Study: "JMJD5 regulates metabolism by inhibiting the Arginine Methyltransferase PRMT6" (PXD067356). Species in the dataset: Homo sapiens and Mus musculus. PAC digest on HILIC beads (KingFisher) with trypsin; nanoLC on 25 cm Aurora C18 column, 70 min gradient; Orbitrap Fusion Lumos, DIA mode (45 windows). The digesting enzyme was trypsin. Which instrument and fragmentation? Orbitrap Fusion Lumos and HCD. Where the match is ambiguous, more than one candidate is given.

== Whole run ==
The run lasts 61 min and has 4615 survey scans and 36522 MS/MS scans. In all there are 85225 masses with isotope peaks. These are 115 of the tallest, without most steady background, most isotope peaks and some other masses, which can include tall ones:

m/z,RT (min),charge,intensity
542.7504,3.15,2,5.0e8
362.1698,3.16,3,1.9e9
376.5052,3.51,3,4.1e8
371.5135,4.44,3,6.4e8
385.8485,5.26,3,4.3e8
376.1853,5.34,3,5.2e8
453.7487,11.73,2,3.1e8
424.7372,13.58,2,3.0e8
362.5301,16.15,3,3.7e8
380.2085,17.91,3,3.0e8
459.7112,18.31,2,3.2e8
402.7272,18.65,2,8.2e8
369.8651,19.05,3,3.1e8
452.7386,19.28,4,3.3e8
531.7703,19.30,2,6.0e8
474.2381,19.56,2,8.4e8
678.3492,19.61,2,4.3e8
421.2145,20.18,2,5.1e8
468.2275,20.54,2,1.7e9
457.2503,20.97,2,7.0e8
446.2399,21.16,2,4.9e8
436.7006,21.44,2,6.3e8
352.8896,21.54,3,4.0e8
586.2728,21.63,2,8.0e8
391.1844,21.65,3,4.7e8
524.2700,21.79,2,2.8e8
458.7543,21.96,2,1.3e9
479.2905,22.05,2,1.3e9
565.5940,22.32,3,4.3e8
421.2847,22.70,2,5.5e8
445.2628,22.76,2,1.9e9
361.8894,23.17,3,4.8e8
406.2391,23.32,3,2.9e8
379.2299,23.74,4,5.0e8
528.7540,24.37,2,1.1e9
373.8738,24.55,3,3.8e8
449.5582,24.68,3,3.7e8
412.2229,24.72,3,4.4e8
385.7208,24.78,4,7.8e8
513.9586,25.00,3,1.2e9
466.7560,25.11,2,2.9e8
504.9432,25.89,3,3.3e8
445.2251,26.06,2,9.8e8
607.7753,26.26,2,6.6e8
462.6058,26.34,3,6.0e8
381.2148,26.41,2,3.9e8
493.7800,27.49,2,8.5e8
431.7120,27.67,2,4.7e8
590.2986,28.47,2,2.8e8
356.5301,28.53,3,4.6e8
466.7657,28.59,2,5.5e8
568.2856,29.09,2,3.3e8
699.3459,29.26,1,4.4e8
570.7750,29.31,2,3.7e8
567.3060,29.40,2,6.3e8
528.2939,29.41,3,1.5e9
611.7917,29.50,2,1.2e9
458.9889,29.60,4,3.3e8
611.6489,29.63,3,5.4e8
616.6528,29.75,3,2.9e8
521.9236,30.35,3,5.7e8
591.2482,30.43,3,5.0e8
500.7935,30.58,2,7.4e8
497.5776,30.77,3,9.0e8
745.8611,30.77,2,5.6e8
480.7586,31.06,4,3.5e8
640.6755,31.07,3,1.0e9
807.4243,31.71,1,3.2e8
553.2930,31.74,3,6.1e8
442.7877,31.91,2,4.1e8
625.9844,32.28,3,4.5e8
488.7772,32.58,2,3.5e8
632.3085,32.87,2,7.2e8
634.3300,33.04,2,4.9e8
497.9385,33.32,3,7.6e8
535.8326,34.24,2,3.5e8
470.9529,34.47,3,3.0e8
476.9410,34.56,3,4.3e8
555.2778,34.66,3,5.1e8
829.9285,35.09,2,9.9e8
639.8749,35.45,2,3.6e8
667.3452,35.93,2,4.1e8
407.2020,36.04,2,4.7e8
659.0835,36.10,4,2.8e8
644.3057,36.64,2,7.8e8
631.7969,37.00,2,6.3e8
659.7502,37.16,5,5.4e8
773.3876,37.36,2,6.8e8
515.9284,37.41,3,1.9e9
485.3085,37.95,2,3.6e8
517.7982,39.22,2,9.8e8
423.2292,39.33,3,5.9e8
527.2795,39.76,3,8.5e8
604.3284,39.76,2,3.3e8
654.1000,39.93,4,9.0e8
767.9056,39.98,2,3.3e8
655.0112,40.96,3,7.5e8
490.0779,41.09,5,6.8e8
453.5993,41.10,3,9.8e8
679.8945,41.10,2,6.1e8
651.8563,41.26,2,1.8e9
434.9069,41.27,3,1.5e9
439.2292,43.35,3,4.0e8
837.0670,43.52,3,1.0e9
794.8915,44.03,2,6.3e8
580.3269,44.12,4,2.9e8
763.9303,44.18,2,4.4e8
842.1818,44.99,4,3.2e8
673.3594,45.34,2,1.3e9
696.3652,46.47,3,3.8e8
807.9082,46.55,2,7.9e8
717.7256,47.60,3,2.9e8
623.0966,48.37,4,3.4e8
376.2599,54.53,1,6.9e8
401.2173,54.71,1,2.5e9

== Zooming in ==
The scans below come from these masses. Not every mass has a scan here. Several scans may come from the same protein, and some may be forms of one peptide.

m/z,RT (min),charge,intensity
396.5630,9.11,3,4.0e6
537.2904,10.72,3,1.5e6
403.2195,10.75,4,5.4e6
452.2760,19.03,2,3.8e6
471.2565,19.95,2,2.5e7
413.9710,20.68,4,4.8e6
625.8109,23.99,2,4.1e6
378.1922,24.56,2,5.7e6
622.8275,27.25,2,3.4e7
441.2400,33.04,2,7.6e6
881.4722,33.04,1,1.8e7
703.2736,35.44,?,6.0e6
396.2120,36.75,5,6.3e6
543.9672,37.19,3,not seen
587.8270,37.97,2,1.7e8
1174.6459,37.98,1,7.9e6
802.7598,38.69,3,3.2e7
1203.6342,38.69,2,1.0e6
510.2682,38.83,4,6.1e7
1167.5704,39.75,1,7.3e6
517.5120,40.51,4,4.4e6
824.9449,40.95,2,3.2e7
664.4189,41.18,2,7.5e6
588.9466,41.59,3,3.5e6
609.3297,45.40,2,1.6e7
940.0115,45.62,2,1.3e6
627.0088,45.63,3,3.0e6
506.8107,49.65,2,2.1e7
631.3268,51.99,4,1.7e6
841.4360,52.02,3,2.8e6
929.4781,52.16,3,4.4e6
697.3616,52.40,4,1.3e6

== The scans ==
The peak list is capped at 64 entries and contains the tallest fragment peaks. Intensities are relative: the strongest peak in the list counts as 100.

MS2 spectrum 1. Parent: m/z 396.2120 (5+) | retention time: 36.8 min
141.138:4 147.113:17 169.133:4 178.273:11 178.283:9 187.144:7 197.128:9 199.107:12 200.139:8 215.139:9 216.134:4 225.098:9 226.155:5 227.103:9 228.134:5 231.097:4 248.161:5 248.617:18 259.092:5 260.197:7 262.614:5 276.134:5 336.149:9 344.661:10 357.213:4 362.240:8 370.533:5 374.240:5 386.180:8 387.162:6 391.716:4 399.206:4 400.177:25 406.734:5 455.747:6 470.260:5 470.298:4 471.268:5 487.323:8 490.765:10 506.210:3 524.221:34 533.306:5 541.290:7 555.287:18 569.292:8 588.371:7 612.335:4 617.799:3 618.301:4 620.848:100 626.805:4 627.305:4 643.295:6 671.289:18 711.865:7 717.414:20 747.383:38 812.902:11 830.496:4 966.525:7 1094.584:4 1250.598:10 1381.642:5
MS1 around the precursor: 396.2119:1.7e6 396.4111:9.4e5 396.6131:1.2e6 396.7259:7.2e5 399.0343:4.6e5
Potential peptides: {"DRDHFQLGT[Dehydrated]LSHTLNIK": "75%", "DRDHFQLGTLS[Dehydrated]HTLNIK": "10%", "something unlisted": "15%"}
The site of the modification is ambiguous.
Source protein: AP-3 complex subunit beta-1 (AP3B1, O00203)
Annotation (first sequence): 147.11 = y1 | 260.20 = y2 | 262.61 = b4^2+ | 336.15 = b5^2+ | 357.21 = y3-17 | 374.24 = y3 | 387.16 = b3 | 400.18 = b6^2+ | 406.73 = y7^2+ | 470.30 = y4-17 | 487.32 = y4 | 506.21 = b4-18 | 524.22 = b4 | 533.31 = y10^2+ | 588.37 = y5 | 617.80 = b11-18^2+ | 618.30 = b11-18^2+ isotope | 626.81 = b11^2+ | 627.31 = b11^2+ isotope | 643.30 = a5 | 671.29 = b5

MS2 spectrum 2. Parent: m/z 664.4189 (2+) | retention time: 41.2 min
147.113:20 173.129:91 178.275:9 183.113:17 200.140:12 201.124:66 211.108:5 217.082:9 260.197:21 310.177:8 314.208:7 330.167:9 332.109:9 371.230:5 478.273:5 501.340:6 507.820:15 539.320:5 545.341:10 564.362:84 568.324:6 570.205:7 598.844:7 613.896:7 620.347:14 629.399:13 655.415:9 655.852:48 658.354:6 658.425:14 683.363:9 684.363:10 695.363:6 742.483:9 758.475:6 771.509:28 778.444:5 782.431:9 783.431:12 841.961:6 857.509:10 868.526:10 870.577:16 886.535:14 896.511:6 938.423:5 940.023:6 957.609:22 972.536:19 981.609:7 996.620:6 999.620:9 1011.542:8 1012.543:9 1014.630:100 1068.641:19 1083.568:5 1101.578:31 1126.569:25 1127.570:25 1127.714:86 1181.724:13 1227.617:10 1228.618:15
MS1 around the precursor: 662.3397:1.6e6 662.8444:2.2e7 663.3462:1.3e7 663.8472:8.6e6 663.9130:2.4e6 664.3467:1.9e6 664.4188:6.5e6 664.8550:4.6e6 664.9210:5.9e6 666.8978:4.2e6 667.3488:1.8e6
Potential peptides: {"TVIGSVLLRELK": "99%"}
Source protein: AP-3 complex subunit beta-1 (AP3B1, O00203)
Annotation: 147.11 = y1 | 173.13 = a2 | 183.11 = b2-18 | 201.12 = b2 | 260.20 = y2 | 314.21 = b3 | 371.23 = b4 | 507.82 = y9^2+ | 539.32 = b6-18 | 545.34 = y4 | 564.36 = y10^2+ | 613.90 = y11^2+ | 655.42 = parent-18^2+ | 658.43 = y5 | 771.51 = y6 | 870.58 = y7 | 957.61 = y8 | 996.62 = y9-18 | 1014.63 = y9 | 1068.64 = b10 | 1127.71 = y10 | 1181.72 = b11

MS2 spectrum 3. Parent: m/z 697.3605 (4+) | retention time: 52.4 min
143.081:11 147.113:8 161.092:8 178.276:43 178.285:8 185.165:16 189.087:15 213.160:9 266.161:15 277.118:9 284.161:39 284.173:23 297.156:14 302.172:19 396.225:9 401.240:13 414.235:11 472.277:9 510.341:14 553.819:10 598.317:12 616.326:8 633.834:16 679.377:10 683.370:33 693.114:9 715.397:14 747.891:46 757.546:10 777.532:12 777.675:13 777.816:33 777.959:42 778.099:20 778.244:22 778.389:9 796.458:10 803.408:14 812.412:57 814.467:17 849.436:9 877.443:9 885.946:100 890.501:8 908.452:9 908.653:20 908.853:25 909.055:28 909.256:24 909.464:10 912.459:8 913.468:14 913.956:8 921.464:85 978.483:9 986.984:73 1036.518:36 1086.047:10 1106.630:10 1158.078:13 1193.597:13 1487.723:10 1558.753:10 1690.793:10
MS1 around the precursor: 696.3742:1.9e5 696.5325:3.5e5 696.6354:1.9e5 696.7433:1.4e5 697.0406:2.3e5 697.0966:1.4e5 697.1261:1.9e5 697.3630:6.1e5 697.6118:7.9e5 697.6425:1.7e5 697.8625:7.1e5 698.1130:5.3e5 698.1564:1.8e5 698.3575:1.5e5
Potential peptides: {"STLVAGSVVMAFEEVC[Carbamidomethyl]PDRIDLIHK": "99%"}
Source protein: AP-3 complex subunit beta-1 (AP3B1, O00203)
Annotation: 147.11 = y1 | 161.09 = a2 | 185.17 = internal LV-28 | 189.09 = b2 | 213.16 = internal LV | 266.16 = y2-18 | 277.12 = internal FE | 284.16 = b3-18 | 284.17 = y2 | 302.17 = b3 | 401.24 = b4 | 472.28 = b5 | 510.34 = y4 | 553.82 = y9^2+ | 598.32 = b7-18 | 616.33 = b7 | 633.83 = y10^2+ | 683.37 = y11^2+ | 715.40 = b8 | 747.89 = y12^2+ | 796.46 = b9-18 | 803.41 = y13-18^2+ | 812.41 = y13^2+ | 814.47 = b9 | 885.95 = y14^2+ | 912.46 = y15-18^2+ | 921.46 = y15^2+ | 986.98 = y16^2+ | 1036.52 = y17^2+ | 1086.05 = y18^2+ | 1106.63 = y9 | 1158.08 = y20^2+ | 1193.60 = y21^2+

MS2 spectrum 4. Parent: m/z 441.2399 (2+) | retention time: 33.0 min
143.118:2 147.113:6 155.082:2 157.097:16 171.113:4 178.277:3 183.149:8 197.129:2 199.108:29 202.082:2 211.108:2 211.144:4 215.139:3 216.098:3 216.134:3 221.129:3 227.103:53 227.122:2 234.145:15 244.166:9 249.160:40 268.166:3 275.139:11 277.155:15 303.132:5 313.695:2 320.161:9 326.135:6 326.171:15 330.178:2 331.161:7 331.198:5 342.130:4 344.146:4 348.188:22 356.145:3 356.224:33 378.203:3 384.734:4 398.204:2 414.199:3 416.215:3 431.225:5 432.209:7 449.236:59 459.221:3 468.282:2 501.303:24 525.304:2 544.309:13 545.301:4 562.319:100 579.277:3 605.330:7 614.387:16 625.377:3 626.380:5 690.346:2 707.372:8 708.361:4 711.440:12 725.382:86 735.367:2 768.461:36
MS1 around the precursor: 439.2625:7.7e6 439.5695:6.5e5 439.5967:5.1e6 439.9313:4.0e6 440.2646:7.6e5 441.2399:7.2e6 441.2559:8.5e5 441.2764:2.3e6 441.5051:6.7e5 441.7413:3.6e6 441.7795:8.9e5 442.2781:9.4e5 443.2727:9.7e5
Potential peptides: {"[Carbamyl]-LYLTNSK": "90%"}
Source protein: AP-3 complex subunit beta-1 (AP3B1, O00203) (or a close relative)
Annotation: 147.11 = y1 | 157.10 = b1 | 197.13 = internal LT-18 | 202.08 = internal NS | 215.14 = internal LT | 216.10 = internal TN | 216.13 = y2-18 | 234.15 = y2 | 249.16 = internal YL-28 | 277.16 = internal YL | 303.13 = internal TNS | 320.16 = b2 | 330.18 = y3-18 | 331.16 = y3-17 | 348.19 = y3 | 378.20 = internal YLT | 416.22 = internal LTNS | 431.23 = y4-18 | 432.21 = y4-17 | 449.24 = y4 | 544.31 = y5-18 | 562.32 = y5 | 707.37 = y6-18 | 708.36 = y6-17 | 725.38 = y6 | 735.37 = b6

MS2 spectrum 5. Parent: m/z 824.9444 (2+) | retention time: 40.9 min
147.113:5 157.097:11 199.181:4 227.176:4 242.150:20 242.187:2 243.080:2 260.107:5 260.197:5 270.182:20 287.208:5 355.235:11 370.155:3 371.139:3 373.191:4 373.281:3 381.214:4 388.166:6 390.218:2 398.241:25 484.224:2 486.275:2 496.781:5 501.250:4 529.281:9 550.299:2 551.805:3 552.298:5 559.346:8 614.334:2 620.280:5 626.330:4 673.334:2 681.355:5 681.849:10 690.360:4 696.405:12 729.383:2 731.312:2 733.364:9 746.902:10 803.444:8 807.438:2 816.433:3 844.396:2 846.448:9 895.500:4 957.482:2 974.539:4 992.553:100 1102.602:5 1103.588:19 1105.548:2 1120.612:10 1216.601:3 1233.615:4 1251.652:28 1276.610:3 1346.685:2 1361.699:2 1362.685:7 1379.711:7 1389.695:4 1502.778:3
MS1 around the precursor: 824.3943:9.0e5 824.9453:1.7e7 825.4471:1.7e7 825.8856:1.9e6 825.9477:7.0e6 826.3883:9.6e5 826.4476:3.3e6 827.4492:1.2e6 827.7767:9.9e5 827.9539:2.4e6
Potential peptides: {"[Carbamyl]-LLQMQPAQHGEIIK": "75%", "something unlisted": "25%"}
Source protein: AP-3 complex subunit beta-1 (AP3B1, O00203) (or a close relative), if the peptide is right
Annotation: 147.11 = y1 | 157.10 = b1 | 199.18 = internal II-28 | 227.18 = internal II | 242.15 = internal LQ | 242.19 = a2 | 260.11 = internal QM | 260.20 = y2 | 270.18 = b2 | 373.19 = internal LQM | 373.28 = y3 | 381.21 = b3-17 | 388.17 = internal QMQ | 398.24 = b3 | 496.78 = y9^2+ | 501.25 = internal LQMQ | 529.28 = b4 | 551.81 = y10-18^2+ | 552.30 = y10-17^2+ | 559.35 = y5 | 620.28 = internal PAQHGE | 626.33 = y11^2+ | 681.36 = y12-18^2+ | 681.85 = y12-17^2+ | 690.36 = y12^2+ | 696.41 = y6 | 746.90 = y13^2+ | 807.44 = y7-17 | 816.43 = parent-17^2+ | 895.50 = y8 | 974.54 = y9-18 | 992.55 = y9 | 1102.60 = y10-18 | 1103.59 = y10-17 | 1120.61 = y10 | 1251.65 = y11 | 1276.61 = b11 | 1361.70 = y12-18 | 1362.69 = y12-17 | 1379.71 = y12 | 1389.70 = b12 | 1502.78 = b13

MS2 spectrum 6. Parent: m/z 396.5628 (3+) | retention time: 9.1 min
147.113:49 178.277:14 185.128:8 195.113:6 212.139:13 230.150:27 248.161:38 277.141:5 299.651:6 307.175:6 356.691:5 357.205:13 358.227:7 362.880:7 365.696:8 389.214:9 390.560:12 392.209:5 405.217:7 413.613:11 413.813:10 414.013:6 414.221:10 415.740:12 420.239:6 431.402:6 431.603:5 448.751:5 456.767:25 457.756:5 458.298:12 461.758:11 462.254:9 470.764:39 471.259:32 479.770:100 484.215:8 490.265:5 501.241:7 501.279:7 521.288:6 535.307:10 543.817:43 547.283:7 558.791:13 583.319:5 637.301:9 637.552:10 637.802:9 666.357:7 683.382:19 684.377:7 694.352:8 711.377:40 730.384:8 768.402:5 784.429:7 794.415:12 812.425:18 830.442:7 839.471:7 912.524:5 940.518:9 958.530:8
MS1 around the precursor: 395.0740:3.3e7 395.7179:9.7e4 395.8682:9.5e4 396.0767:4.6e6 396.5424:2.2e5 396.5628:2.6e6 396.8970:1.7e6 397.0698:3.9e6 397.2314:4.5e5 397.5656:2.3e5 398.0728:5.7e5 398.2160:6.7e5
Potential peptides: {"TKQDRTPLTK": "99%"}
Source protein: AP-3 complex subunit beta-1 (AP3B1, O00203)
Annotation: 147.11 = y1 | 212.14 = b2-18 | 230.15 = b2 | 248.16 = y2 | 356.69 = b6-18^2+ | 358.23 = y6^2+ | 362.88 = y9^3+ | 365.70 = b6^2+ | 390.56 = parent-18^3+ | 405.22 = b7-18^2+ | 414.22 = b7^2+ | 415.74 = y7^2+ | 458.30 = y4 | 461.76 = b8-18^2+ | 462.25 = b8-17^2+ | 470.76 = b8^2+ | 471.26 = y8-17^2+ | 479.77 = y8^2+ | 501.24 = internal QDRT | 521.29 = b9^2+ | 535.31 = y9-17^2+ | 543.82 = y9^2+ | 730.38 = b6 | 912.52 = a8 | 940.52 = b8 | 958.53 = y8

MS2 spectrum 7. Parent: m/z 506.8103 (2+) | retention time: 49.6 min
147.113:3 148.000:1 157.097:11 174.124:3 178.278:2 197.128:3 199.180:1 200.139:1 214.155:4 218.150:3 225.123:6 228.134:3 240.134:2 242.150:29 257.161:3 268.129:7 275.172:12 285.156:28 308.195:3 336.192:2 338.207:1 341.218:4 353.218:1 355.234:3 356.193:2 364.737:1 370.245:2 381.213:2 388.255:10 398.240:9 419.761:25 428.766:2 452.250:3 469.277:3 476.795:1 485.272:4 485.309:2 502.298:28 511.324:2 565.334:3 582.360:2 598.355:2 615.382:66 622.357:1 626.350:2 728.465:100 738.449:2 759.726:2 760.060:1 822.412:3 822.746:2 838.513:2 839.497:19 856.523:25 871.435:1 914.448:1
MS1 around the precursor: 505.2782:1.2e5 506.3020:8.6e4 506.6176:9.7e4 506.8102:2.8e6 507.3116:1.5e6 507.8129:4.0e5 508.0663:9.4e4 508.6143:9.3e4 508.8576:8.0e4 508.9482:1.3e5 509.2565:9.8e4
Potential peptides: {"[Carbamyl]-LQILNLGAK": "80%", "something unlisted": "20%"}
Source protein: AP-3 complex subunit beta-1 (AP3B1, O00203), if the peptide is right
Annotation: 147.11 = y1 | 157.10 = b1 | 200.14 = y2-18 | 214.16 = internal QI-28 | 218.15 = y2 | 228.13 = internal LN | 242.15 = internal QI | 257.16 = a2 | 268.13 = b2-17 | 275.17 = y3 | 285.16 = b2 | 308.20 = y6^2+ | 341.22 = internal ILN | 355.23 = internal QIL | 356.19 = internal NLGA | 364.74 = y7^2+ | 370.25 = a3 | 381.21 = b3-17 | 388.26 = y4 | 398.24 = b3 | 428.77 = y8^2+ | 469.28 = internal QILN | 485.27 = y5-17 | 502.30 = y5 | 511.32 = b4 | 598.36 = y6-17 | 615.38 = y6 | 728.47 = y7 | 738.45 = b6 | 839.50 = y8-17 | 856.52 = y8

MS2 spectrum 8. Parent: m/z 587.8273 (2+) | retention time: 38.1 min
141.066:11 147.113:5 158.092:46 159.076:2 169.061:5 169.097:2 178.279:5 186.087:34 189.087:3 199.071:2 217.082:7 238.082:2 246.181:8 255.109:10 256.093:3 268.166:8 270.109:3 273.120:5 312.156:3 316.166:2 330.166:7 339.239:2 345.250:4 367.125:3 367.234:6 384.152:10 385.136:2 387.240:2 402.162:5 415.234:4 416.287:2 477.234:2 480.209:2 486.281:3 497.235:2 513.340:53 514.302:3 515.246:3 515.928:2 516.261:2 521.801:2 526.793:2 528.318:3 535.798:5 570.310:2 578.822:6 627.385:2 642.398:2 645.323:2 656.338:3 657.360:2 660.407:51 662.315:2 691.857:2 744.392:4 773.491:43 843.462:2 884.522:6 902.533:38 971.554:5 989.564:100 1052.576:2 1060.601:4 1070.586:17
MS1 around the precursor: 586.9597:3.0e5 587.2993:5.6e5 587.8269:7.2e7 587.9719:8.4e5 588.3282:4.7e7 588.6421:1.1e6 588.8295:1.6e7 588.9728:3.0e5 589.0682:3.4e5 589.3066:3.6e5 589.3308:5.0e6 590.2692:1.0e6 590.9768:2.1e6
Potential peptides: {"NASELFPAVVK": "99%"}
Source protein: AP-3 complex subunit beta-1 (AP3B1, O00203)
Annotation: 141.07 = internal AS-18 | 147.11 = y1 | 158.09 = a2 | 159.08 = internal AS | 169.06 = b2-17 | 169.10 = internal PA | 186.09 = b2 | 189.09 = internal SE-28 | 199.07 = internal SE-18 | 217.08 = internal SE | 246.18 = y2 | 255.11 = b3-18 | 256.09 = b3-17 | 268.17 = internal PAV | 273.12 = b3 | 312.16 = internal SEL-18 | 316.17 = internal FPA | 330.17 = internal SEL | 345.25 = y3 | 367.23 = internal PAVV | 384.15 = b4-18 | 385.14 = b4-17 | 402.16 = b4 | 415.23 = internal FPAV | 416.29 = y4 | 477.23 = internal SELF | 486.28 = y9-18^2+ | 497.24 = b5-18 | 513.34 = y5 | 515.25 = b5 | 521.80 = y10-18^2+ | 578.82 = parent-18^2+ | 660.41 = y6 | 662.32 = b6 | 773.49 = y7 | 884.52 = y8-18 | 902.53 = y8 | 971.55 = y9-18 | 989.56 = y9 | 1060.60 = y10

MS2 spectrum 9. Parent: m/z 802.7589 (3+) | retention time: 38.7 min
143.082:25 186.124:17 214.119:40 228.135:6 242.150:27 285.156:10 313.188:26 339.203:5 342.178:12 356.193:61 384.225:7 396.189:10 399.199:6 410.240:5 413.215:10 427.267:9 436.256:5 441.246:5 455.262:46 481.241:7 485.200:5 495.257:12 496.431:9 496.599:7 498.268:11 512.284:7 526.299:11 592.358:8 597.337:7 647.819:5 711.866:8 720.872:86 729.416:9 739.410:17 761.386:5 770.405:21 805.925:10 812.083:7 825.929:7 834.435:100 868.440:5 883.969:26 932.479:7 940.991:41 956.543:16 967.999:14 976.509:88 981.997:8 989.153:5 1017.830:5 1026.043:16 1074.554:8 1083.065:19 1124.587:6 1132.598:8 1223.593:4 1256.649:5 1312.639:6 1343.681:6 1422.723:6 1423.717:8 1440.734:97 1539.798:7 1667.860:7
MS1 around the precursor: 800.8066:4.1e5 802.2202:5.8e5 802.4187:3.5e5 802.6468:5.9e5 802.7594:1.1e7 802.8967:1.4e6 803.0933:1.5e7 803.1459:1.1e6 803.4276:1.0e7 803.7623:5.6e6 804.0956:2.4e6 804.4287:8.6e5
Potential peptides: {"[Carbamyl]-VVNVANVGAVPSGQDNIHRFAAK": "90%"}
Source protein: AP-3 complex subunit beta-1 (AP3B1, O00203)
Annotation: 143.08 = b1 | 186.12 = internal VN-28 | 214.12 = internal VN | 228.14 = internal NI | 242.15 = b2 | 285.16 = internal NVA | 313.19 = internal VNV | 342.18 = internal ANVG | 356.19 = b3 | 384.23 = internal VNVA | 399.20 = internal NVAN | 427.27 = a4 | 436.26 = y4 | 455.26 = b4 | 485.20 = internal PSGQD | 526.30 = b5 | 592.36 = y5 | 711.87 = y13-18^2+ | 720.87 = y13^2+ | 729.42 = y6 | 739.41 = b7 | 770.41 = y14^2+ | 805.93 = y15^2+ | 825.93 = y16-17^2+ | 834.44 = y16^2+ | 883.97 = y17^2+ | 932.48 = y18-17^2+ | 940.99 = y18^2+ | 956.54 = y8 | 968.00 = y19-17^2+ | 976.51 = y19^2+ | 1026.04 = y20^2+ | 1074.55 = y21-17^2+ | 1083.07 = y21^2+ | 1132.60 = y22^2+ | 1256.65 = y11 | 1343.68 = y12 | 1422.72 = y13-18 | 1423.72 = y13-17 | 1440.73 = y13 | 1539.80 = y14 | 1667.86 = y16

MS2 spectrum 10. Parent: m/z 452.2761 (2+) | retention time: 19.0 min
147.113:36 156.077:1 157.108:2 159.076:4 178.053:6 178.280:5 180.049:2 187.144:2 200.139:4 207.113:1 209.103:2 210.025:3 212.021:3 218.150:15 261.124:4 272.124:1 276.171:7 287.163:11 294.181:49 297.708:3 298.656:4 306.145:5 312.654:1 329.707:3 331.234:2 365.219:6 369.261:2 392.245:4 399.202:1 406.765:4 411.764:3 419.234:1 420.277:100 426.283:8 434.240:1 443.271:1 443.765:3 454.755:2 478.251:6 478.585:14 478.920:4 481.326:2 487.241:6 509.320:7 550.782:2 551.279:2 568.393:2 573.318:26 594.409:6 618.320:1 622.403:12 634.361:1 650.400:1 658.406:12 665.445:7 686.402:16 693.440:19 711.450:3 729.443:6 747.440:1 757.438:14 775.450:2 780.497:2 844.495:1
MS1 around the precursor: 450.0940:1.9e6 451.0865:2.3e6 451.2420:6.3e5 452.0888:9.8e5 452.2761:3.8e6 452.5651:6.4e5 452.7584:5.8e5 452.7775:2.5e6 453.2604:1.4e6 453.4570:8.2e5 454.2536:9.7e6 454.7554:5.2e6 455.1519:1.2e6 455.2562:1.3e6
Potential peptides: {"RIVGM[Oxidation]IAK": "99%"}
Source protein: AP-3 complex subunit beta-1 (AP3B1, O00203)
Annotation: 147.11 = y1 | 200.14 = y2-18 | 218.15 = y2 | 287.16 = b5^2+ | 331.23 = y3 | 369.26 = b3 | 420.28 = parent-64^2+ | 426.28 = b4 | 443.27 = parent-18^2+ | 443.77 = parent-17^2+ | 509.32 = b5-64 | 573.32 = b5 | 622.40 = b6-64 | 634.36 = y6 | 658.41 = a6 | 686.40 = b6 | 693.44 = b7-64 | 729.44 = a7 | 747.44 = y7 | 757.44 = b7

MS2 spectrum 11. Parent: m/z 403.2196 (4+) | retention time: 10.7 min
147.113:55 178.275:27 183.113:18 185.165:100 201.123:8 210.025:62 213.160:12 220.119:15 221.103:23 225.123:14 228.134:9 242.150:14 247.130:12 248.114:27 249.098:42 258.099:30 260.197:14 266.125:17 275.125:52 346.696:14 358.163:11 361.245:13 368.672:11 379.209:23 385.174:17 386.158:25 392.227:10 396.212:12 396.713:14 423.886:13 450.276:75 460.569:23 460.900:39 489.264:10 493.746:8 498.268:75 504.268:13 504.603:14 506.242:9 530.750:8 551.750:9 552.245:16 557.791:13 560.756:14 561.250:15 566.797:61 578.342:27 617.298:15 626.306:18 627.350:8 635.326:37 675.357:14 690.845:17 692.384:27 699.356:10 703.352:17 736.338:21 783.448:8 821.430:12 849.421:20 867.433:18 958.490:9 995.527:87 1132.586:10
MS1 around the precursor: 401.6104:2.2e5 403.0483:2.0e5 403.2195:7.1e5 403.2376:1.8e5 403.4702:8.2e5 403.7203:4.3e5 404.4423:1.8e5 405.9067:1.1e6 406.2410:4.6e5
Potential peptides: {"VIQHHPDRHETLK": "99%"}
Source protein: THO complex subunit 7 (THOC7, Q6I9Y2)
Annotation: 147.11 = y1 | 185.17 = a2 | 213.16 = b2 | 260.20 = y2 | 361.25 = y3 | 379.21 = internal IQH | 392.23 = y6^2+ | 423.89 = y10^3+ | 489.26 = y8-18^2+ | 498.27 = y8^2+ | 504.27 = y12^3+ | 504.60 = y12^3+ isotope | 557.79 = y9-18^2+ | 566.80 = y9^2+ | 627.35 = y5 | 635.33 = y10^2+ | 690.85 = y11-17^2+ | 699.36 = y11^2+ | 736.34 = internal PDRHET | 783.45 = y6 | 995.53 = y8 | 1132.59 = y9

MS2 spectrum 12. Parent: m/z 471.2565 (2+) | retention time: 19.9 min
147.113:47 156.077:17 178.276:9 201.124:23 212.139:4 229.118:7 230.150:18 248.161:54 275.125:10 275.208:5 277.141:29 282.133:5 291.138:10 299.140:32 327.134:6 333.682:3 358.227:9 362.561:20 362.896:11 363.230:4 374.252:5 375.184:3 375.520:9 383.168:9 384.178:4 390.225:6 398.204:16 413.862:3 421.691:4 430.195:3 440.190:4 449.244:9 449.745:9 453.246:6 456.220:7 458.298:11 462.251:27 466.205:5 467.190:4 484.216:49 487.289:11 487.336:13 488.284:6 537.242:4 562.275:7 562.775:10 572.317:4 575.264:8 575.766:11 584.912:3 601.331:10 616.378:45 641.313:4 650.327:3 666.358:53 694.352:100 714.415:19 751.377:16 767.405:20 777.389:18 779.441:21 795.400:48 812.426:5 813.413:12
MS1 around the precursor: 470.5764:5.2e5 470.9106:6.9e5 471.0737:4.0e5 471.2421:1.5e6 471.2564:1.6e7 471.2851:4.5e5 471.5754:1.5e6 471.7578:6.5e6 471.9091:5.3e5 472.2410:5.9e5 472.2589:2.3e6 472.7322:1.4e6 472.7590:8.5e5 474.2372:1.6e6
Against scan 6, this peptide measures about 246.17 Da lighter. Recurring here: that scan's y1, y2, y4 and y6^2+. Moved by the same mass, divided by the ion's charge: that scan's b6 to 484.22 (b4 here), b7^2+ to 291.14 (b5^2+ here), b8 to 694.35 (b6 here), b9^2+ to 398.20 (b7^2+ here).
Potential peptides: {"[Gln->pyro-Glu]-QDRTPLTK": "99%"}
Source protein: AP-3 complex subunit beta-1 (AP3B1, O00203)
Annotation: 147.11 = y1 | 230.15 = y2-18 | 248.16 = y2 | 282.13 = b5-18^2+ | 291.14 = b5^2+ | 358.23 = y6^2+ | 383.17 = b3 | 398.20 = b7^2+ | 456.22 = a4 | 458.30 = y4 | 462.25 = parent-18^2+ | 466.21 = b4-18 | 467.19 = b4-17 | 484.22 = b4 | 666.36 = a6 | 694.35 = b6 | 767.41 = a7 | 777.39 = b7-18 | 795.40 = b7
Probable co-eluting peptide: YYELARK, charge 2, m/z 471.76; its peaks: 327.13 = b2 | 374.25 = y3 | 487.34 = y4 | 616.38 = y5 | 779.44 = y6

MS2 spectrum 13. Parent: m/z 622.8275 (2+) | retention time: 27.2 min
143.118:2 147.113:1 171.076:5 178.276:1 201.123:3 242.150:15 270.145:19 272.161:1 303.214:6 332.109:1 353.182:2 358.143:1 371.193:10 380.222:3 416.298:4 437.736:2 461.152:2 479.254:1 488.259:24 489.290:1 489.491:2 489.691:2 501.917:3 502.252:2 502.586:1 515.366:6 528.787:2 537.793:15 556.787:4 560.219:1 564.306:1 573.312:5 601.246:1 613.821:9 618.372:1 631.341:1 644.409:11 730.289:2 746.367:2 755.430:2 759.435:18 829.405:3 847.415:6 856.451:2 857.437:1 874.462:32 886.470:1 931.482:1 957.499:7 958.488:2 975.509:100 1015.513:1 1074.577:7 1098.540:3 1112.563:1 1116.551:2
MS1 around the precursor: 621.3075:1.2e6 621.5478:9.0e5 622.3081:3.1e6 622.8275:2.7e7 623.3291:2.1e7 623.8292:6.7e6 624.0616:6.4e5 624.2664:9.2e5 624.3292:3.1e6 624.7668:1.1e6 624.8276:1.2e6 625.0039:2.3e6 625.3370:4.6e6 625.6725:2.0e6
Potential peptides: {"[Acetyl]-GAVTDDEVIRK": "99%"}
Source protein: THO complex subunit 7 (THOC7, Q6I9Y2)
Annotation: 147.11 = y1 | 171.08 = b2 | 201.12 = internal VT | 242.15 = a3 | 270.15 = b3 | 272.16 = internal AVT | 303.21 = y2 | 332.11 = internal TDD | 353.18 = b4-18 | 371.19 = b4 | 380.22 = y6^2+ | 416.30 = y3 | 437.74 = y7^2+ | 461.15 = internal TDDE | 479.25 = y8-18^2+ | 488.26 = y8^2+ | 515.37 = y4 | 528.79 = y9-18^2+ | 537.79 = y9^2+ | 564.31 = y10-18^2+ | 573.31 = y10^2+ | 601.25 = b6 | 613.82 = parent-18^2+ | 644.41 = y5 | 730.29 = b7 | 759.44 = y6 | 856.45 = y7-18 | 857.44 = y7-17 | 874.46 = y7 | 957.50 = y8-18 | 958.49 = y8-17 | 975.51 = y8 | 1074.58 = y9 | 1098.54 = b10

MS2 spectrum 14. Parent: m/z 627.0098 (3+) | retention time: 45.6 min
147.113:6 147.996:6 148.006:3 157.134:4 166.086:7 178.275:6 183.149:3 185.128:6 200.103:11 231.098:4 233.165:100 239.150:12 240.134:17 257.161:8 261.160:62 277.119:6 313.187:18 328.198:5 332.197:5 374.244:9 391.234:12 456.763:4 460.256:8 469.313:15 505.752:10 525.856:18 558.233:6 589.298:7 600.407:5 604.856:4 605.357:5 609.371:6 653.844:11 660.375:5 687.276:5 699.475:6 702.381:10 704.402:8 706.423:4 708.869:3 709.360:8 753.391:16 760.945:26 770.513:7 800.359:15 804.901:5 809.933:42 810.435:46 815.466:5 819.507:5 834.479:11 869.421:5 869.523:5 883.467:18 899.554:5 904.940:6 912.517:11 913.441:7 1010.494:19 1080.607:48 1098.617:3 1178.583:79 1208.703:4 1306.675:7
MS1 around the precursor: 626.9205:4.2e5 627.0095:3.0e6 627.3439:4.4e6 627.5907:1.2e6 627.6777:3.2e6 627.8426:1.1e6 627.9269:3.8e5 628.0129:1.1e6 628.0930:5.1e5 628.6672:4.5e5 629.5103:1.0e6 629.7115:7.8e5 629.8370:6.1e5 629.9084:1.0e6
Potential peptides: {"IFLAQKPAPLLES[Phospho]PFK": "99%"}
Source protein: AP-3 complex subunit beta-1 (AP3B1, O00203)
Annotation: 147.11 = y1 | 157.13 = internal LA-28 | 185.13 = internal LA | 200.10 = internal AQ | 233.17 = a2 | 257.16 = internal QK | 261.16 = b2 | 313.19 = internal LAQ | 328.20 = internal AQK | 332.20 = internal FLA | 374.24 = b3 | 391.23 = y3 | 456.76 = y8-98^2+ | 460.26 = y4-98 | 505.75 = y8^2+ | 558.23 = y4 | 589.30 = y5-98 | 604.86 = y11-98^2+ | 605.36 = y11-98^2+ isotope | 653.84 = y11^2+ | 687.28 = y5 | 702.38 = y6-98 | 704.40 = y13-98^2+ | 708.87 = y12-18^2+ | 709.36 = y12-17^2+ | 753.39 = y13^2+ | 760.95 = y14-98^2+ | 800.36 = y6 | 809.93 = y14^2+ | 810.44 = y14^2+ isotope | 815.47 = y7-98 | 834.48 = y15-98^2+ | 869.52 = b8 | 883.47 = y15^2+ | 912.52 = y8-98 | 913.44 = y7 | 1010.49 = y8 | 1080.61 = y10-98 | 1178.58 = y10 | 1208.70 = y11-98 | 1306.68 = y11

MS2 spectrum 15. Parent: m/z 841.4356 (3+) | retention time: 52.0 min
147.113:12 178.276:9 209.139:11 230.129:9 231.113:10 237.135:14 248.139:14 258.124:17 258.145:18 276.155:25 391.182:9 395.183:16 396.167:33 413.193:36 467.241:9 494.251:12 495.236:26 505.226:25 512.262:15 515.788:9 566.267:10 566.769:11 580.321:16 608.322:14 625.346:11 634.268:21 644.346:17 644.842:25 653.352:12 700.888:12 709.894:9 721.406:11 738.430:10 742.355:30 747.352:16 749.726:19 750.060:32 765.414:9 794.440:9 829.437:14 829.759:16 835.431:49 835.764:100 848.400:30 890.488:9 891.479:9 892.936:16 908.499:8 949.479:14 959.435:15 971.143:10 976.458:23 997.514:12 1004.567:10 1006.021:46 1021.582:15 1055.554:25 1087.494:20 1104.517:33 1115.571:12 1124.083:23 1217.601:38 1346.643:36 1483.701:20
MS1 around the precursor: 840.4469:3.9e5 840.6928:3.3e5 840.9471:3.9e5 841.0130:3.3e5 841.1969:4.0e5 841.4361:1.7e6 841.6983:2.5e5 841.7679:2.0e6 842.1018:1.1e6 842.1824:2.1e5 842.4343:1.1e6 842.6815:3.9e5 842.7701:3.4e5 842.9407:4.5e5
Potential peptides: {"QFHVLLSTIHELQQTLENDEK": "99%"}
Source protein: THO complex subunit 7 (THOC7, Q6I9Y2)
Annotation: 147.11 = y1 | 209.14 = internal HV-28 | 237.14 = internal HV | 248.14 = a2 | 258.12 = b2-18 | 258.15 = y2-18 | 276.16 = y2 | 391.18 = y3 | 395.18 = b3-18 | 396.17 = b3-17 | 413.19 = b3 | 494.25 = b4-18 | 495.24 = b4-17 | 505.23 = y4 | 512.26 = b4 | 580.32 = b10-17^2+ | 608.32 = b5-17 | 625.35 = b5 | 634.27 = y5 | 644.35 = b11-18^2+ | 644.84 = b11-17^2+ | 653.35 = b11^2+ | 700.89 = b12-18^2+ | 709.89 = b12^2+ | 721.41 = b6-17 | 738.43 = b6 | 742.36 = y12^2+ | 747.35 = y6 | 749.73 = y19^3+ | 750.06 = y19^3+ isotope | 765.41 = b13-17^2+ | 829.44 = b14-17^2+ | 835.43 = parent-18^3+ | 835.76 = parent-17^3+ | 848.40 = y7 | 892.94 = y15^2+ | 908.50 = b8-18 | 949.48 = y16^2+ | 959.44 = y8-17 | 976.46 = y8 | 997.51 = y17-17^2+ | 1006.02 = y17^2+ | 1021.58 = b9-18 | 1055.55 = y18^2+ | 1087.49 = y9-17 | 1104.52 = y9 | 1115.57 = b19-17^2+ | 1124.08 = b19^2+ | 1217.60 = y10 | 1346.64 = y11 | 1483.70 = y12

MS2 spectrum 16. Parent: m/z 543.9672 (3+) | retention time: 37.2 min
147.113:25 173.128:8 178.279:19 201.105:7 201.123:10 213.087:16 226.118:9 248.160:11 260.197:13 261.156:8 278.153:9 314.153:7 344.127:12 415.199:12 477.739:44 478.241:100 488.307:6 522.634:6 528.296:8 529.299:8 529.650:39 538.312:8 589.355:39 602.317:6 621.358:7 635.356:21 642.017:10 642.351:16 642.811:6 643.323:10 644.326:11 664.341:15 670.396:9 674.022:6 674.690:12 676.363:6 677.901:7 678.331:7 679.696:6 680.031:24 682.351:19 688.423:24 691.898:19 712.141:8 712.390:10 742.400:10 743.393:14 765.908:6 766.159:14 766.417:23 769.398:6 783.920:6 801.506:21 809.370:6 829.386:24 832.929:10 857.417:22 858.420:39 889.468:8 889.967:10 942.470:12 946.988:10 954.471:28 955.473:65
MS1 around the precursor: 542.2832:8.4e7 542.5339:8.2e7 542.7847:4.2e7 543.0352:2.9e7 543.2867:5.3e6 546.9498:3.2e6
Potential peptides: {"TVHSGSLM[Oxidation]LVTVELK": "99%"}
Source protein: AP-3 complex subunit beta-1 (AP3B1, O00203)
Annotation: 147.11 = y1 | 173.13 = a2 | 201.12 = b2 | 260.20 = y2 | 415.20 = b8^2+ | 488.31 = y4 | 522.63 = parent-64^3+ | 589.36 = y5 | 664.34 = b7-18 | 682.35 = b7 | 688.42 = y6 | 742.40 = b14^2+ | 801.51 = y7 | 829.39 = b8 | 942.47 = b9

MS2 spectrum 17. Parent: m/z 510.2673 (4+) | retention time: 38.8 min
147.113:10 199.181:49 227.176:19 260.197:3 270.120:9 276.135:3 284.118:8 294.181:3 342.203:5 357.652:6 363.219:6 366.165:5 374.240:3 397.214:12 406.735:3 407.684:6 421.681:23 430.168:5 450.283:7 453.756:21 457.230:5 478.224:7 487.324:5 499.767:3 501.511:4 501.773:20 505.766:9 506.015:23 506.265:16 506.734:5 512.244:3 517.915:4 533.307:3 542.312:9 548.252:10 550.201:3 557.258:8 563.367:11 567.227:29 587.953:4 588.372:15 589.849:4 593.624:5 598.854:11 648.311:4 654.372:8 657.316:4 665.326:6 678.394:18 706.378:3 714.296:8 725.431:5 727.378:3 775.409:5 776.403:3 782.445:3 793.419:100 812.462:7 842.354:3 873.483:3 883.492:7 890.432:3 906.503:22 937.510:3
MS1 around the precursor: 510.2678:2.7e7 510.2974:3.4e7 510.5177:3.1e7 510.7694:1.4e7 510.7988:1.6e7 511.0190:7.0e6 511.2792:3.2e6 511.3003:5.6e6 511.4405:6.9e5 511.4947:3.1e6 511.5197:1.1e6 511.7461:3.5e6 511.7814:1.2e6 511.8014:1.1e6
Potential peptides: {"[Carbamyl]-DRDHFQLGTLSHTLNIK": "75%", "something unlisted": "25%"}
Source protein: AP-3 complex subunit beta-1 (AP3B1, O00203), if the peptide is right
Annotation: 147.11 = y1 | 260.20 = y2 | 276.14 = internal FQ | 284.12 = b4^2+ | 357.65 = b5^2+ | 363.22 = y6^2+ | 374.24 = y3 | 406.74 = y7^2+ | 421.68 = b6^2+ | 430.17 = b3 | 478.22 = b7^2+ | 487.32 = y4 | 505.77 = parent-18^4+ | 506.02 = parent-17^4+ | 506.27 = parent-17^4+ isotope | 506.73 = b8^2+ | 517.92 = b13^3+ | 533.31 = y10-18^2+ | 542.31 = y10^2+ | 548.25 = b9-18^2+ | 550.20 = b4-17 | 557.26 = b9^2+ | 567.23 = b4 | 588.37 = y5 | 589.85 = y11-18^2+ | 593.62 = b15^3+ | 598.85 = y11^2+ | 648.31 = b11-18^2+ | 654.37 = y12-17^2+ | 657.32 = b11^2+ | 714.30 = b5 | 725.43 = y6 | 812.46 = y7 | 842.35 = b6

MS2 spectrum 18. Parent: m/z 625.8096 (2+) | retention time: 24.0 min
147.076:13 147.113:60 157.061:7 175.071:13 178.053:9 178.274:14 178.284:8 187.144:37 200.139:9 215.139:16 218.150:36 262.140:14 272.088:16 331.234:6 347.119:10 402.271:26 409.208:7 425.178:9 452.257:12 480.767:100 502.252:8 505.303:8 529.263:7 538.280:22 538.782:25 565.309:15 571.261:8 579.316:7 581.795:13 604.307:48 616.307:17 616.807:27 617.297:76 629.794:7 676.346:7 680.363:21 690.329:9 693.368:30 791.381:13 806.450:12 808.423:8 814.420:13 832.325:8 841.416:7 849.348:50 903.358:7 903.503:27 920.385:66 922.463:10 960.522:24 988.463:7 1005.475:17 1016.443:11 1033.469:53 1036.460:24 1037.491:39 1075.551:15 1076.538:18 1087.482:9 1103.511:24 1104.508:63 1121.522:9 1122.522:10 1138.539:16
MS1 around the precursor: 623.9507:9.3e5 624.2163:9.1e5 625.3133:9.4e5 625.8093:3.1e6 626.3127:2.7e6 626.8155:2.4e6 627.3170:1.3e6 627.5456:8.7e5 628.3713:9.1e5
Potential peptides: {"[Carbamyl]-NRQEYDALAK": "70%", "something unlisted": "30%"}
Source protein: THO complex subunit 7 (THOC7, Q6I9Y2), if the peptide is right
Annotation: 147.11 = y1 | 200.14 = y2-18 | 218.15 = y2 | 331.23 = y3 | 402.27 = y4 | 425.18 = b6^2+ | 538.28 = y9-18^2+ | 538.78 = y9-18^2+ isotope | 571.26 = b4 | 616.81 = parent-18^2+ | 617.30 = parent-17^2+ | 680.36 = y6 | 832.33 = b6-17 | 849.35 = b6 | 903.36 = b7-17 | 920.39 = b7 | 1005.48 = a8 | 1016.44 = b8-17 | 1033.47 = b8 | 1075.55 = y9-18 | 1076.54 = y9-17 | 1087.48 = b9-17 | 1104.51 = b9
Probable co-eluting peptide: SSDGPIQRFDK, charge 2, m/z 625.31; its peaks: 175.07 = b2 | 262.14 = y2 | 347.12 = b4 | 409.21 = y3 | 565.31 = y4 | 693.37 = y5 | 806.45 = y6 | 841.42 = b8 | 903.50 = y7 | 960.52 = y8 | 1103.51 = b10

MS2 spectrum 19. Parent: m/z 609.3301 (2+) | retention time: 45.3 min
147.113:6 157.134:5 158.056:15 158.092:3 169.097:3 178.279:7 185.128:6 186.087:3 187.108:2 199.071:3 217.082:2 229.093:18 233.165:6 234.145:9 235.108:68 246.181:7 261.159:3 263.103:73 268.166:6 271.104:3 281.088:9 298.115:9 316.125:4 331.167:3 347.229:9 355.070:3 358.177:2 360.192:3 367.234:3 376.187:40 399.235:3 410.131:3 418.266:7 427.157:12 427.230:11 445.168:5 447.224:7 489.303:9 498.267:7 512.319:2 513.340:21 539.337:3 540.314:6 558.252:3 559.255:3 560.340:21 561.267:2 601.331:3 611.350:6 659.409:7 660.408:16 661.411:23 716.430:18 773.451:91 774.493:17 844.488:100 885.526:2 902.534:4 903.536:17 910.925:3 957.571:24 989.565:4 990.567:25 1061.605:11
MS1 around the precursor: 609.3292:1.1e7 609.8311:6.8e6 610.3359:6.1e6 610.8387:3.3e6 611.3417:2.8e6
Potential peptides: {"[Carbamyl]-NASELFPAVVK": "40%", "something unlisted": "60%"}
Source protein: AP-3 complex subunit beta-1 (AP3B1, O00203), if the peptide is right
Annotation: 147.11 = y1 | 158.06 = b1 | 229.09 = b2 | 246.18 = y2 | 298.12 = b3-18 | 316.13 = b3 | 427.16 = b4-18 | 445.17 = b4 | 513.34 = y5 | 558.25 = b5 | 660.41 = y6 | 902.53 = y8 | 989.57 = y9

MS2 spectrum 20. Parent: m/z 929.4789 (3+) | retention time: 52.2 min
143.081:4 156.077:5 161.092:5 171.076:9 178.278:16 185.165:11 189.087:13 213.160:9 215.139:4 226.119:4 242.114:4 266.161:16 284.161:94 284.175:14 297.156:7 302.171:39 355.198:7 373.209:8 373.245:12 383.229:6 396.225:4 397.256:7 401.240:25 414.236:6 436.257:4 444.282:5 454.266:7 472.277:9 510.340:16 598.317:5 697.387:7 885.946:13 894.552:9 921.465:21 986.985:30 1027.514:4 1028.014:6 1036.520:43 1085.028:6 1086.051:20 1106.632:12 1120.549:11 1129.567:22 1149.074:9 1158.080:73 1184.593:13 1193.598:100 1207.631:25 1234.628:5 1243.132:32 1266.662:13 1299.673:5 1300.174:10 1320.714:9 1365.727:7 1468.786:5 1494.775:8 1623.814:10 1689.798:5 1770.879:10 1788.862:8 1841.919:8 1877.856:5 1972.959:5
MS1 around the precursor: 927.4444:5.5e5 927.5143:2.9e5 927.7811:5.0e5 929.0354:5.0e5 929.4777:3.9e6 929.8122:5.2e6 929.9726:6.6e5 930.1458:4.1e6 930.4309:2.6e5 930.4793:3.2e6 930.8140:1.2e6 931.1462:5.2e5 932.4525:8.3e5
The same neutral mass as scan 3, in a different charge state and at about the same time. The peaks in common include that scan's y9, y14^2+, y15^2+, y16^2+, y17^2+, y18^2+, y20^2+ and y21^2+.
Potential peptides: {"STLVAGSVVMAFEEVC[Carbamidomethyl]PDRIDLIHK": "99%"}
Source protein: AP-3 complex subunit beta-1 (AP3B1, O00203)
Annotation: 161.09 = a2 | 171.08 = b2-18 | 185.17 = internal LV-28 | 189.09 = b2 | 213.16 = internal LV | 215.14 = internal TL | 266.16 = y2-18 | 284.16 = b3-18 | 284.18 = y2 | 302.17 = b3 | 373.25 = a4 | 383.23 = b4-18 | 397.26 = y3 | 401.24 = b4 | 444.28 = a5 | 454.27 = b5-18 | 472.28 = b5 | 510.34 = y4 | 598.32 = b7-18 | 697.39 = b8-18 | 885.95 = y14^2+ | 894.55 = y7 | 921.47 = y15^2+ | 986.99 = y16^2+ | 1027.51 = y17-18^2+ | 1028.01 = y17-17^2+ | 1036.52 = y17^2+ | 1086.05 = y18^2+ | 1106.63 = y9 | 1129.57 = y19^2+ | 1149.07 = y20-18^2+ | 1158.08 = y20^2+ | 1184.59 = y21-18^2+ | 1193.60 = y21^2+ | 1234.63 = y22-17^2+ | 1243.13 = y22^2+ | 1266.66 = y10 | 1299.67 = y23^2+ | 1300.17 = y23^2+ isotope | 1365.73 = y11 | 1494.78 = y12 | 1623.81 = y13 | 1770.88 = y14 | 1841.92 = y15 | 1972.96 = y16

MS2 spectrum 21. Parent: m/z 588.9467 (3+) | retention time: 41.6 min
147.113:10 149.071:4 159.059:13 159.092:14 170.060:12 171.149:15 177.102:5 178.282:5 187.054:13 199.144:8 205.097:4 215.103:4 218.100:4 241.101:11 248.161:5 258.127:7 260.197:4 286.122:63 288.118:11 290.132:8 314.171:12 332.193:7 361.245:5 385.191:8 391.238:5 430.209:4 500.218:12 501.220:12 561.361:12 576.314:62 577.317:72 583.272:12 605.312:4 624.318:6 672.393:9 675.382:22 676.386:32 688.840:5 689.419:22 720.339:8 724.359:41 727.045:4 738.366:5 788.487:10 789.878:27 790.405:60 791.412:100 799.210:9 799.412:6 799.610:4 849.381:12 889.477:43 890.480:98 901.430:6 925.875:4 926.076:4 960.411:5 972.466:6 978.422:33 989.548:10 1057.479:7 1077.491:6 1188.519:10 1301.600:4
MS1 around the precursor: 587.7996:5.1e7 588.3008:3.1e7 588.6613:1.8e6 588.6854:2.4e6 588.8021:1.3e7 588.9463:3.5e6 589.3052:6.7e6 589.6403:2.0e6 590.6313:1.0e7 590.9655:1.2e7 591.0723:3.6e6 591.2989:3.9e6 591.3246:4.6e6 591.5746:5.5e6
Potential peptides: {"WMAEIERDDIDMLK": "90%"}
Source protein: Protein lin-52 homolog (LIN52, Q52LA3)
Annotation: 147.11 = y1 | 159.09 = immonium W | 260.20 = y2 | 290.13 = a2 | 391.24 = y3 | 583.27 = parent-17^3+ | 624.32 = y10^2+ | 688.84 = y11^2+ | 724.36 = y12^2+ | 789.88 = y13^2+
Probable co-eluting peptide: KPTFMDEEVQSILTK, charge 3, m/z 589.31; its peaks: 248.16 = y2 | 361.25 = y3 | 561.36 = y5 | 605.31 = b5 | 689.42 = y6 | 720.34 = b6 | 788.49 = y7 | 849.38 = b7 | 978.42 = b8 | 1077.49 = b9

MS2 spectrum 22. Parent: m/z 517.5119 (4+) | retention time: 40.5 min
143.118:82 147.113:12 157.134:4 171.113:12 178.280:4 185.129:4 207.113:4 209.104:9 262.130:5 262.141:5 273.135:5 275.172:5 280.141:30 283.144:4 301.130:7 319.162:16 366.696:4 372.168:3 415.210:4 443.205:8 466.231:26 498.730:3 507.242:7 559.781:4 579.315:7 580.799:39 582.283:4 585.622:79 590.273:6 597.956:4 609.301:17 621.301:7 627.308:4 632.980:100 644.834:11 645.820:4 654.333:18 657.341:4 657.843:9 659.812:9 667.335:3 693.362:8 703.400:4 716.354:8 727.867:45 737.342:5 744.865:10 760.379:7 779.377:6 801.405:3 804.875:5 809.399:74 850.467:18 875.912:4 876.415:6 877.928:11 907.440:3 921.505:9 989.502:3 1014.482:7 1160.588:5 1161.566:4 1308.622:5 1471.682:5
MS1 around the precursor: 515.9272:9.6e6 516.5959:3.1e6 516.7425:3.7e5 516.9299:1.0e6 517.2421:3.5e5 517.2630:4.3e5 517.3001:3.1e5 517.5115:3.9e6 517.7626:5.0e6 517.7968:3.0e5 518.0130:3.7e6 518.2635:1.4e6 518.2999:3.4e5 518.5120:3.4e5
Potential peptides: {"GLAAHYFFPRQPCIFGDK": "99%"}
Source protein: AP-3 complex subunit beta-1 (AP3B1, O00203)
Annotation: 143.12 = a2 | 147.11 = y1 | 157.13 = internal LA-28 | 171.11 = b2 | 185.13 = internal LA | 209.10 = internal AH | 262.14 = y2 | 273.14 = internal HY-28 | 280.14 = internal AAH | 301.13 = internal HY | 319.16 = y3 | 372.17 = internal AHY | 443.21 = internal AAHY | 466.23 = y4 | 579.32 = y5 | 580.80 = b10^2+ | 582.28 = internal PRQPC | 585.62 = y14^3+ | 609.30 = y15^3+ | 632.98 = y16^3+ | 644.83 = b11^2+ | 645.82 = y11-17^2+ | 654.33 = y11^2+ | 693.36 = b12^2+ | 727.87 = y12^2+ | 744.87 = b13^2+ | 760.38 = b7 | 779.38 = y7 | 801.41 = b14^2+ | 809.40 = y13^2+ | 877.93 = y14^2+ | 907.44 = b8

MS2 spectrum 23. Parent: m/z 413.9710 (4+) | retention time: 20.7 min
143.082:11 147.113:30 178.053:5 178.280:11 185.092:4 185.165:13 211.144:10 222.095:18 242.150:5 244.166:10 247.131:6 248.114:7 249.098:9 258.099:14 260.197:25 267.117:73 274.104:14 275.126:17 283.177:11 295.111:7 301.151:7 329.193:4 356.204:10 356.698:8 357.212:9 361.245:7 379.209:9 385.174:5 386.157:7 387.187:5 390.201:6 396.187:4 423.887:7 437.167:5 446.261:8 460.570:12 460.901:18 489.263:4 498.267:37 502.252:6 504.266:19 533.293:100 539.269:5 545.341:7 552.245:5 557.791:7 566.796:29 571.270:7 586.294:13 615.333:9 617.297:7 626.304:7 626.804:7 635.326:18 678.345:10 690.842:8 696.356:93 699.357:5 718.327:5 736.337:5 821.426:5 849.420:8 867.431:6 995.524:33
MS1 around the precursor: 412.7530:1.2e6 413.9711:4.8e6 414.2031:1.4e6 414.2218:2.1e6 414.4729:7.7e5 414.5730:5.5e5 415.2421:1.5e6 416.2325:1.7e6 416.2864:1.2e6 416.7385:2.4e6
Relative to scan 11, the neutral mass is about 43.01 Da heavier. Shared peaks include that scan's y3, y8, y8^2+, y9^2+, y10^2+, y10^3+, y11^2+ and y12^3+.
Potential peptides: {"[Carbamyl]-VIQHHPDRHETLK": "80%", "something unlisted": "20%"}
Source protein: THO complex subunit 7 (THOC7, Q6I9Y2), if the peptide is right
Annotation: 143.08 = b1 | 147.11 = y1 | 260.20 = y2 | 361.25 = y3 | 379.21 = internal IQH | 423.89 = y10^3+ | 489.26 = y8-18^2+ | 498.27 = y8^2+ | 504.27 = y12^3+ | 557.79 = y9-18^2+ | 566.80 = y9^2+ | 635.33 = y10^2+ | 690.84 = y11-17^2+ | 699.36 = y11^2+ | 736.34 = internal PDRHET | 995.52 = y8

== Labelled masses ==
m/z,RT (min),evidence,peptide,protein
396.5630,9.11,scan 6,TKQDRTPLTK,AP3B1
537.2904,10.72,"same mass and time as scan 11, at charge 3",VIQHHPDRHETLK,THOC7
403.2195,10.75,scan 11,VIQHHPDRHETLK,THOC7
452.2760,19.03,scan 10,RIVGM[Oxidation]IAK,AP3B1
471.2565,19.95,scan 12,[Gln->pyro-Glu]-QDRTPLTK,AP3B1
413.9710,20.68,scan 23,[Carbamyl]-VIQHHPDRHETLK (uncertain),"THOC7, if the peptide is right"
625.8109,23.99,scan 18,[Carbamyl]-NRQEYDALAK (uncertain),"THOC7, if the peptide is right"
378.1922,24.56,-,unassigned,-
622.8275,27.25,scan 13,[Acetyl]-GAVTDDEVIRK,THOC7
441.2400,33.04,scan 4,[Carbamyl]-LYLTNSK,AP3B1 (or a close relative)
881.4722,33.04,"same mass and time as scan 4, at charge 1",[Carbamyl]-LYLTNSK,AP3B1 (or a close relative)
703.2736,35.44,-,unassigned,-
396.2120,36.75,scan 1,DRDHFQLGT[Dehydrated]LSHTLNIK (site uncertain),AP3B1
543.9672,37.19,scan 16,TVHSGSLM[Oxidation]LVTVELK,AP3B1
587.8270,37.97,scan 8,NASELFPAVVK,AP3B1
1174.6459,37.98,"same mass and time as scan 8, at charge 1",NASELFPAVVK,AP3B1
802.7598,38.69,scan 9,[Carbamyl]-VVNVANVGAVPSGQDNIHRFAAK,AP3B1
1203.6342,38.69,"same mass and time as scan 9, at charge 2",[Carbamyl]-VVNVANVGAVPSGQDNIHRFAAK,AP3B1
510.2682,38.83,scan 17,[Carbamyl]-DRDHFQLGTLSHTLNIK (uncertain),"AP3B1, if the peptide is right"
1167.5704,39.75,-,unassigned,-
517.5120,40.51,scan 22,GLAAHYFFPRQPCIFGDK,AP3B1
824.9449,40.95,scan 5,[Carbamyl]-LLQMQPAQHGEIIK (uncertain),"AP3B1 (or a close relative), if the peptide is right"
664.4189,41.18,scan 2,TVIGSVLLRELK,AP3B1
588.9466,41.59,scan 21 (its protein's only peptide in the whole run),WMAEIERDDIDMLK,LIN52 (rests on one peptide)
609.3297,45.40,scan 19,[Carbamyl]-NASELFPAVVK (only a guess),"AP3B1, if the peptide is right"
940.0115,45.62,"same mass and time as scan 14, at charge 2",IFLAQKPAPLLES[Phospho]PFK,AP3B1
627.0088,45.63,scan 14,IFLAQKPAPLLES[Phospho]PFK,AP3B1
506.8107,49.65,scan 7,[Carbamyl]-LQILNLGAK (uncertain),"AP3B1, if the peptide is right"
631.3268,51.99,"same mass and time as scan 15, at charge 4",QFHVLLSTIHELQQTLENDEK,THOC7
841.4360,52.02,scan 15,QFHVLLSTIHELQQTLENDEK,THOC7
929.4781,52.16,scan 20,STLVAGSVVMAFEEVC[Carbamidomethyl]PDRIDLIHK,AP3B1
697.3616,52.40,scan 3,STLVAGSVVMAFEEVC[Carbamidomethyl]PDRIDLIHK,AP3B1

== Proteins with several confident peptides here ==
- Scans 1, 2, 3, 4, 6, 8, 9, 10, 12, 14, 16, 20 and 22: 12 peptides of AP-3 complex subunit beta-1 (AP3B1, O00203). These scans cover residues 65-72, 75-85, 200-224, 543-549, 597-629, 805-814, 881-898, 1026-1063 and 1077-1088 of its 1094 residues. 1 of the peptides could also come from a close relative. Scans 5, 7, 17 and 19 may belong here too.
- Scans 11, 13 and 15: 3 peptides of THO complex subunit 7 (THOC7, Q6I9Y2). These scans cover residues 2-12, 125-137 and 166-186 of its 204 residues. Scans 18 and 23 may belong here too.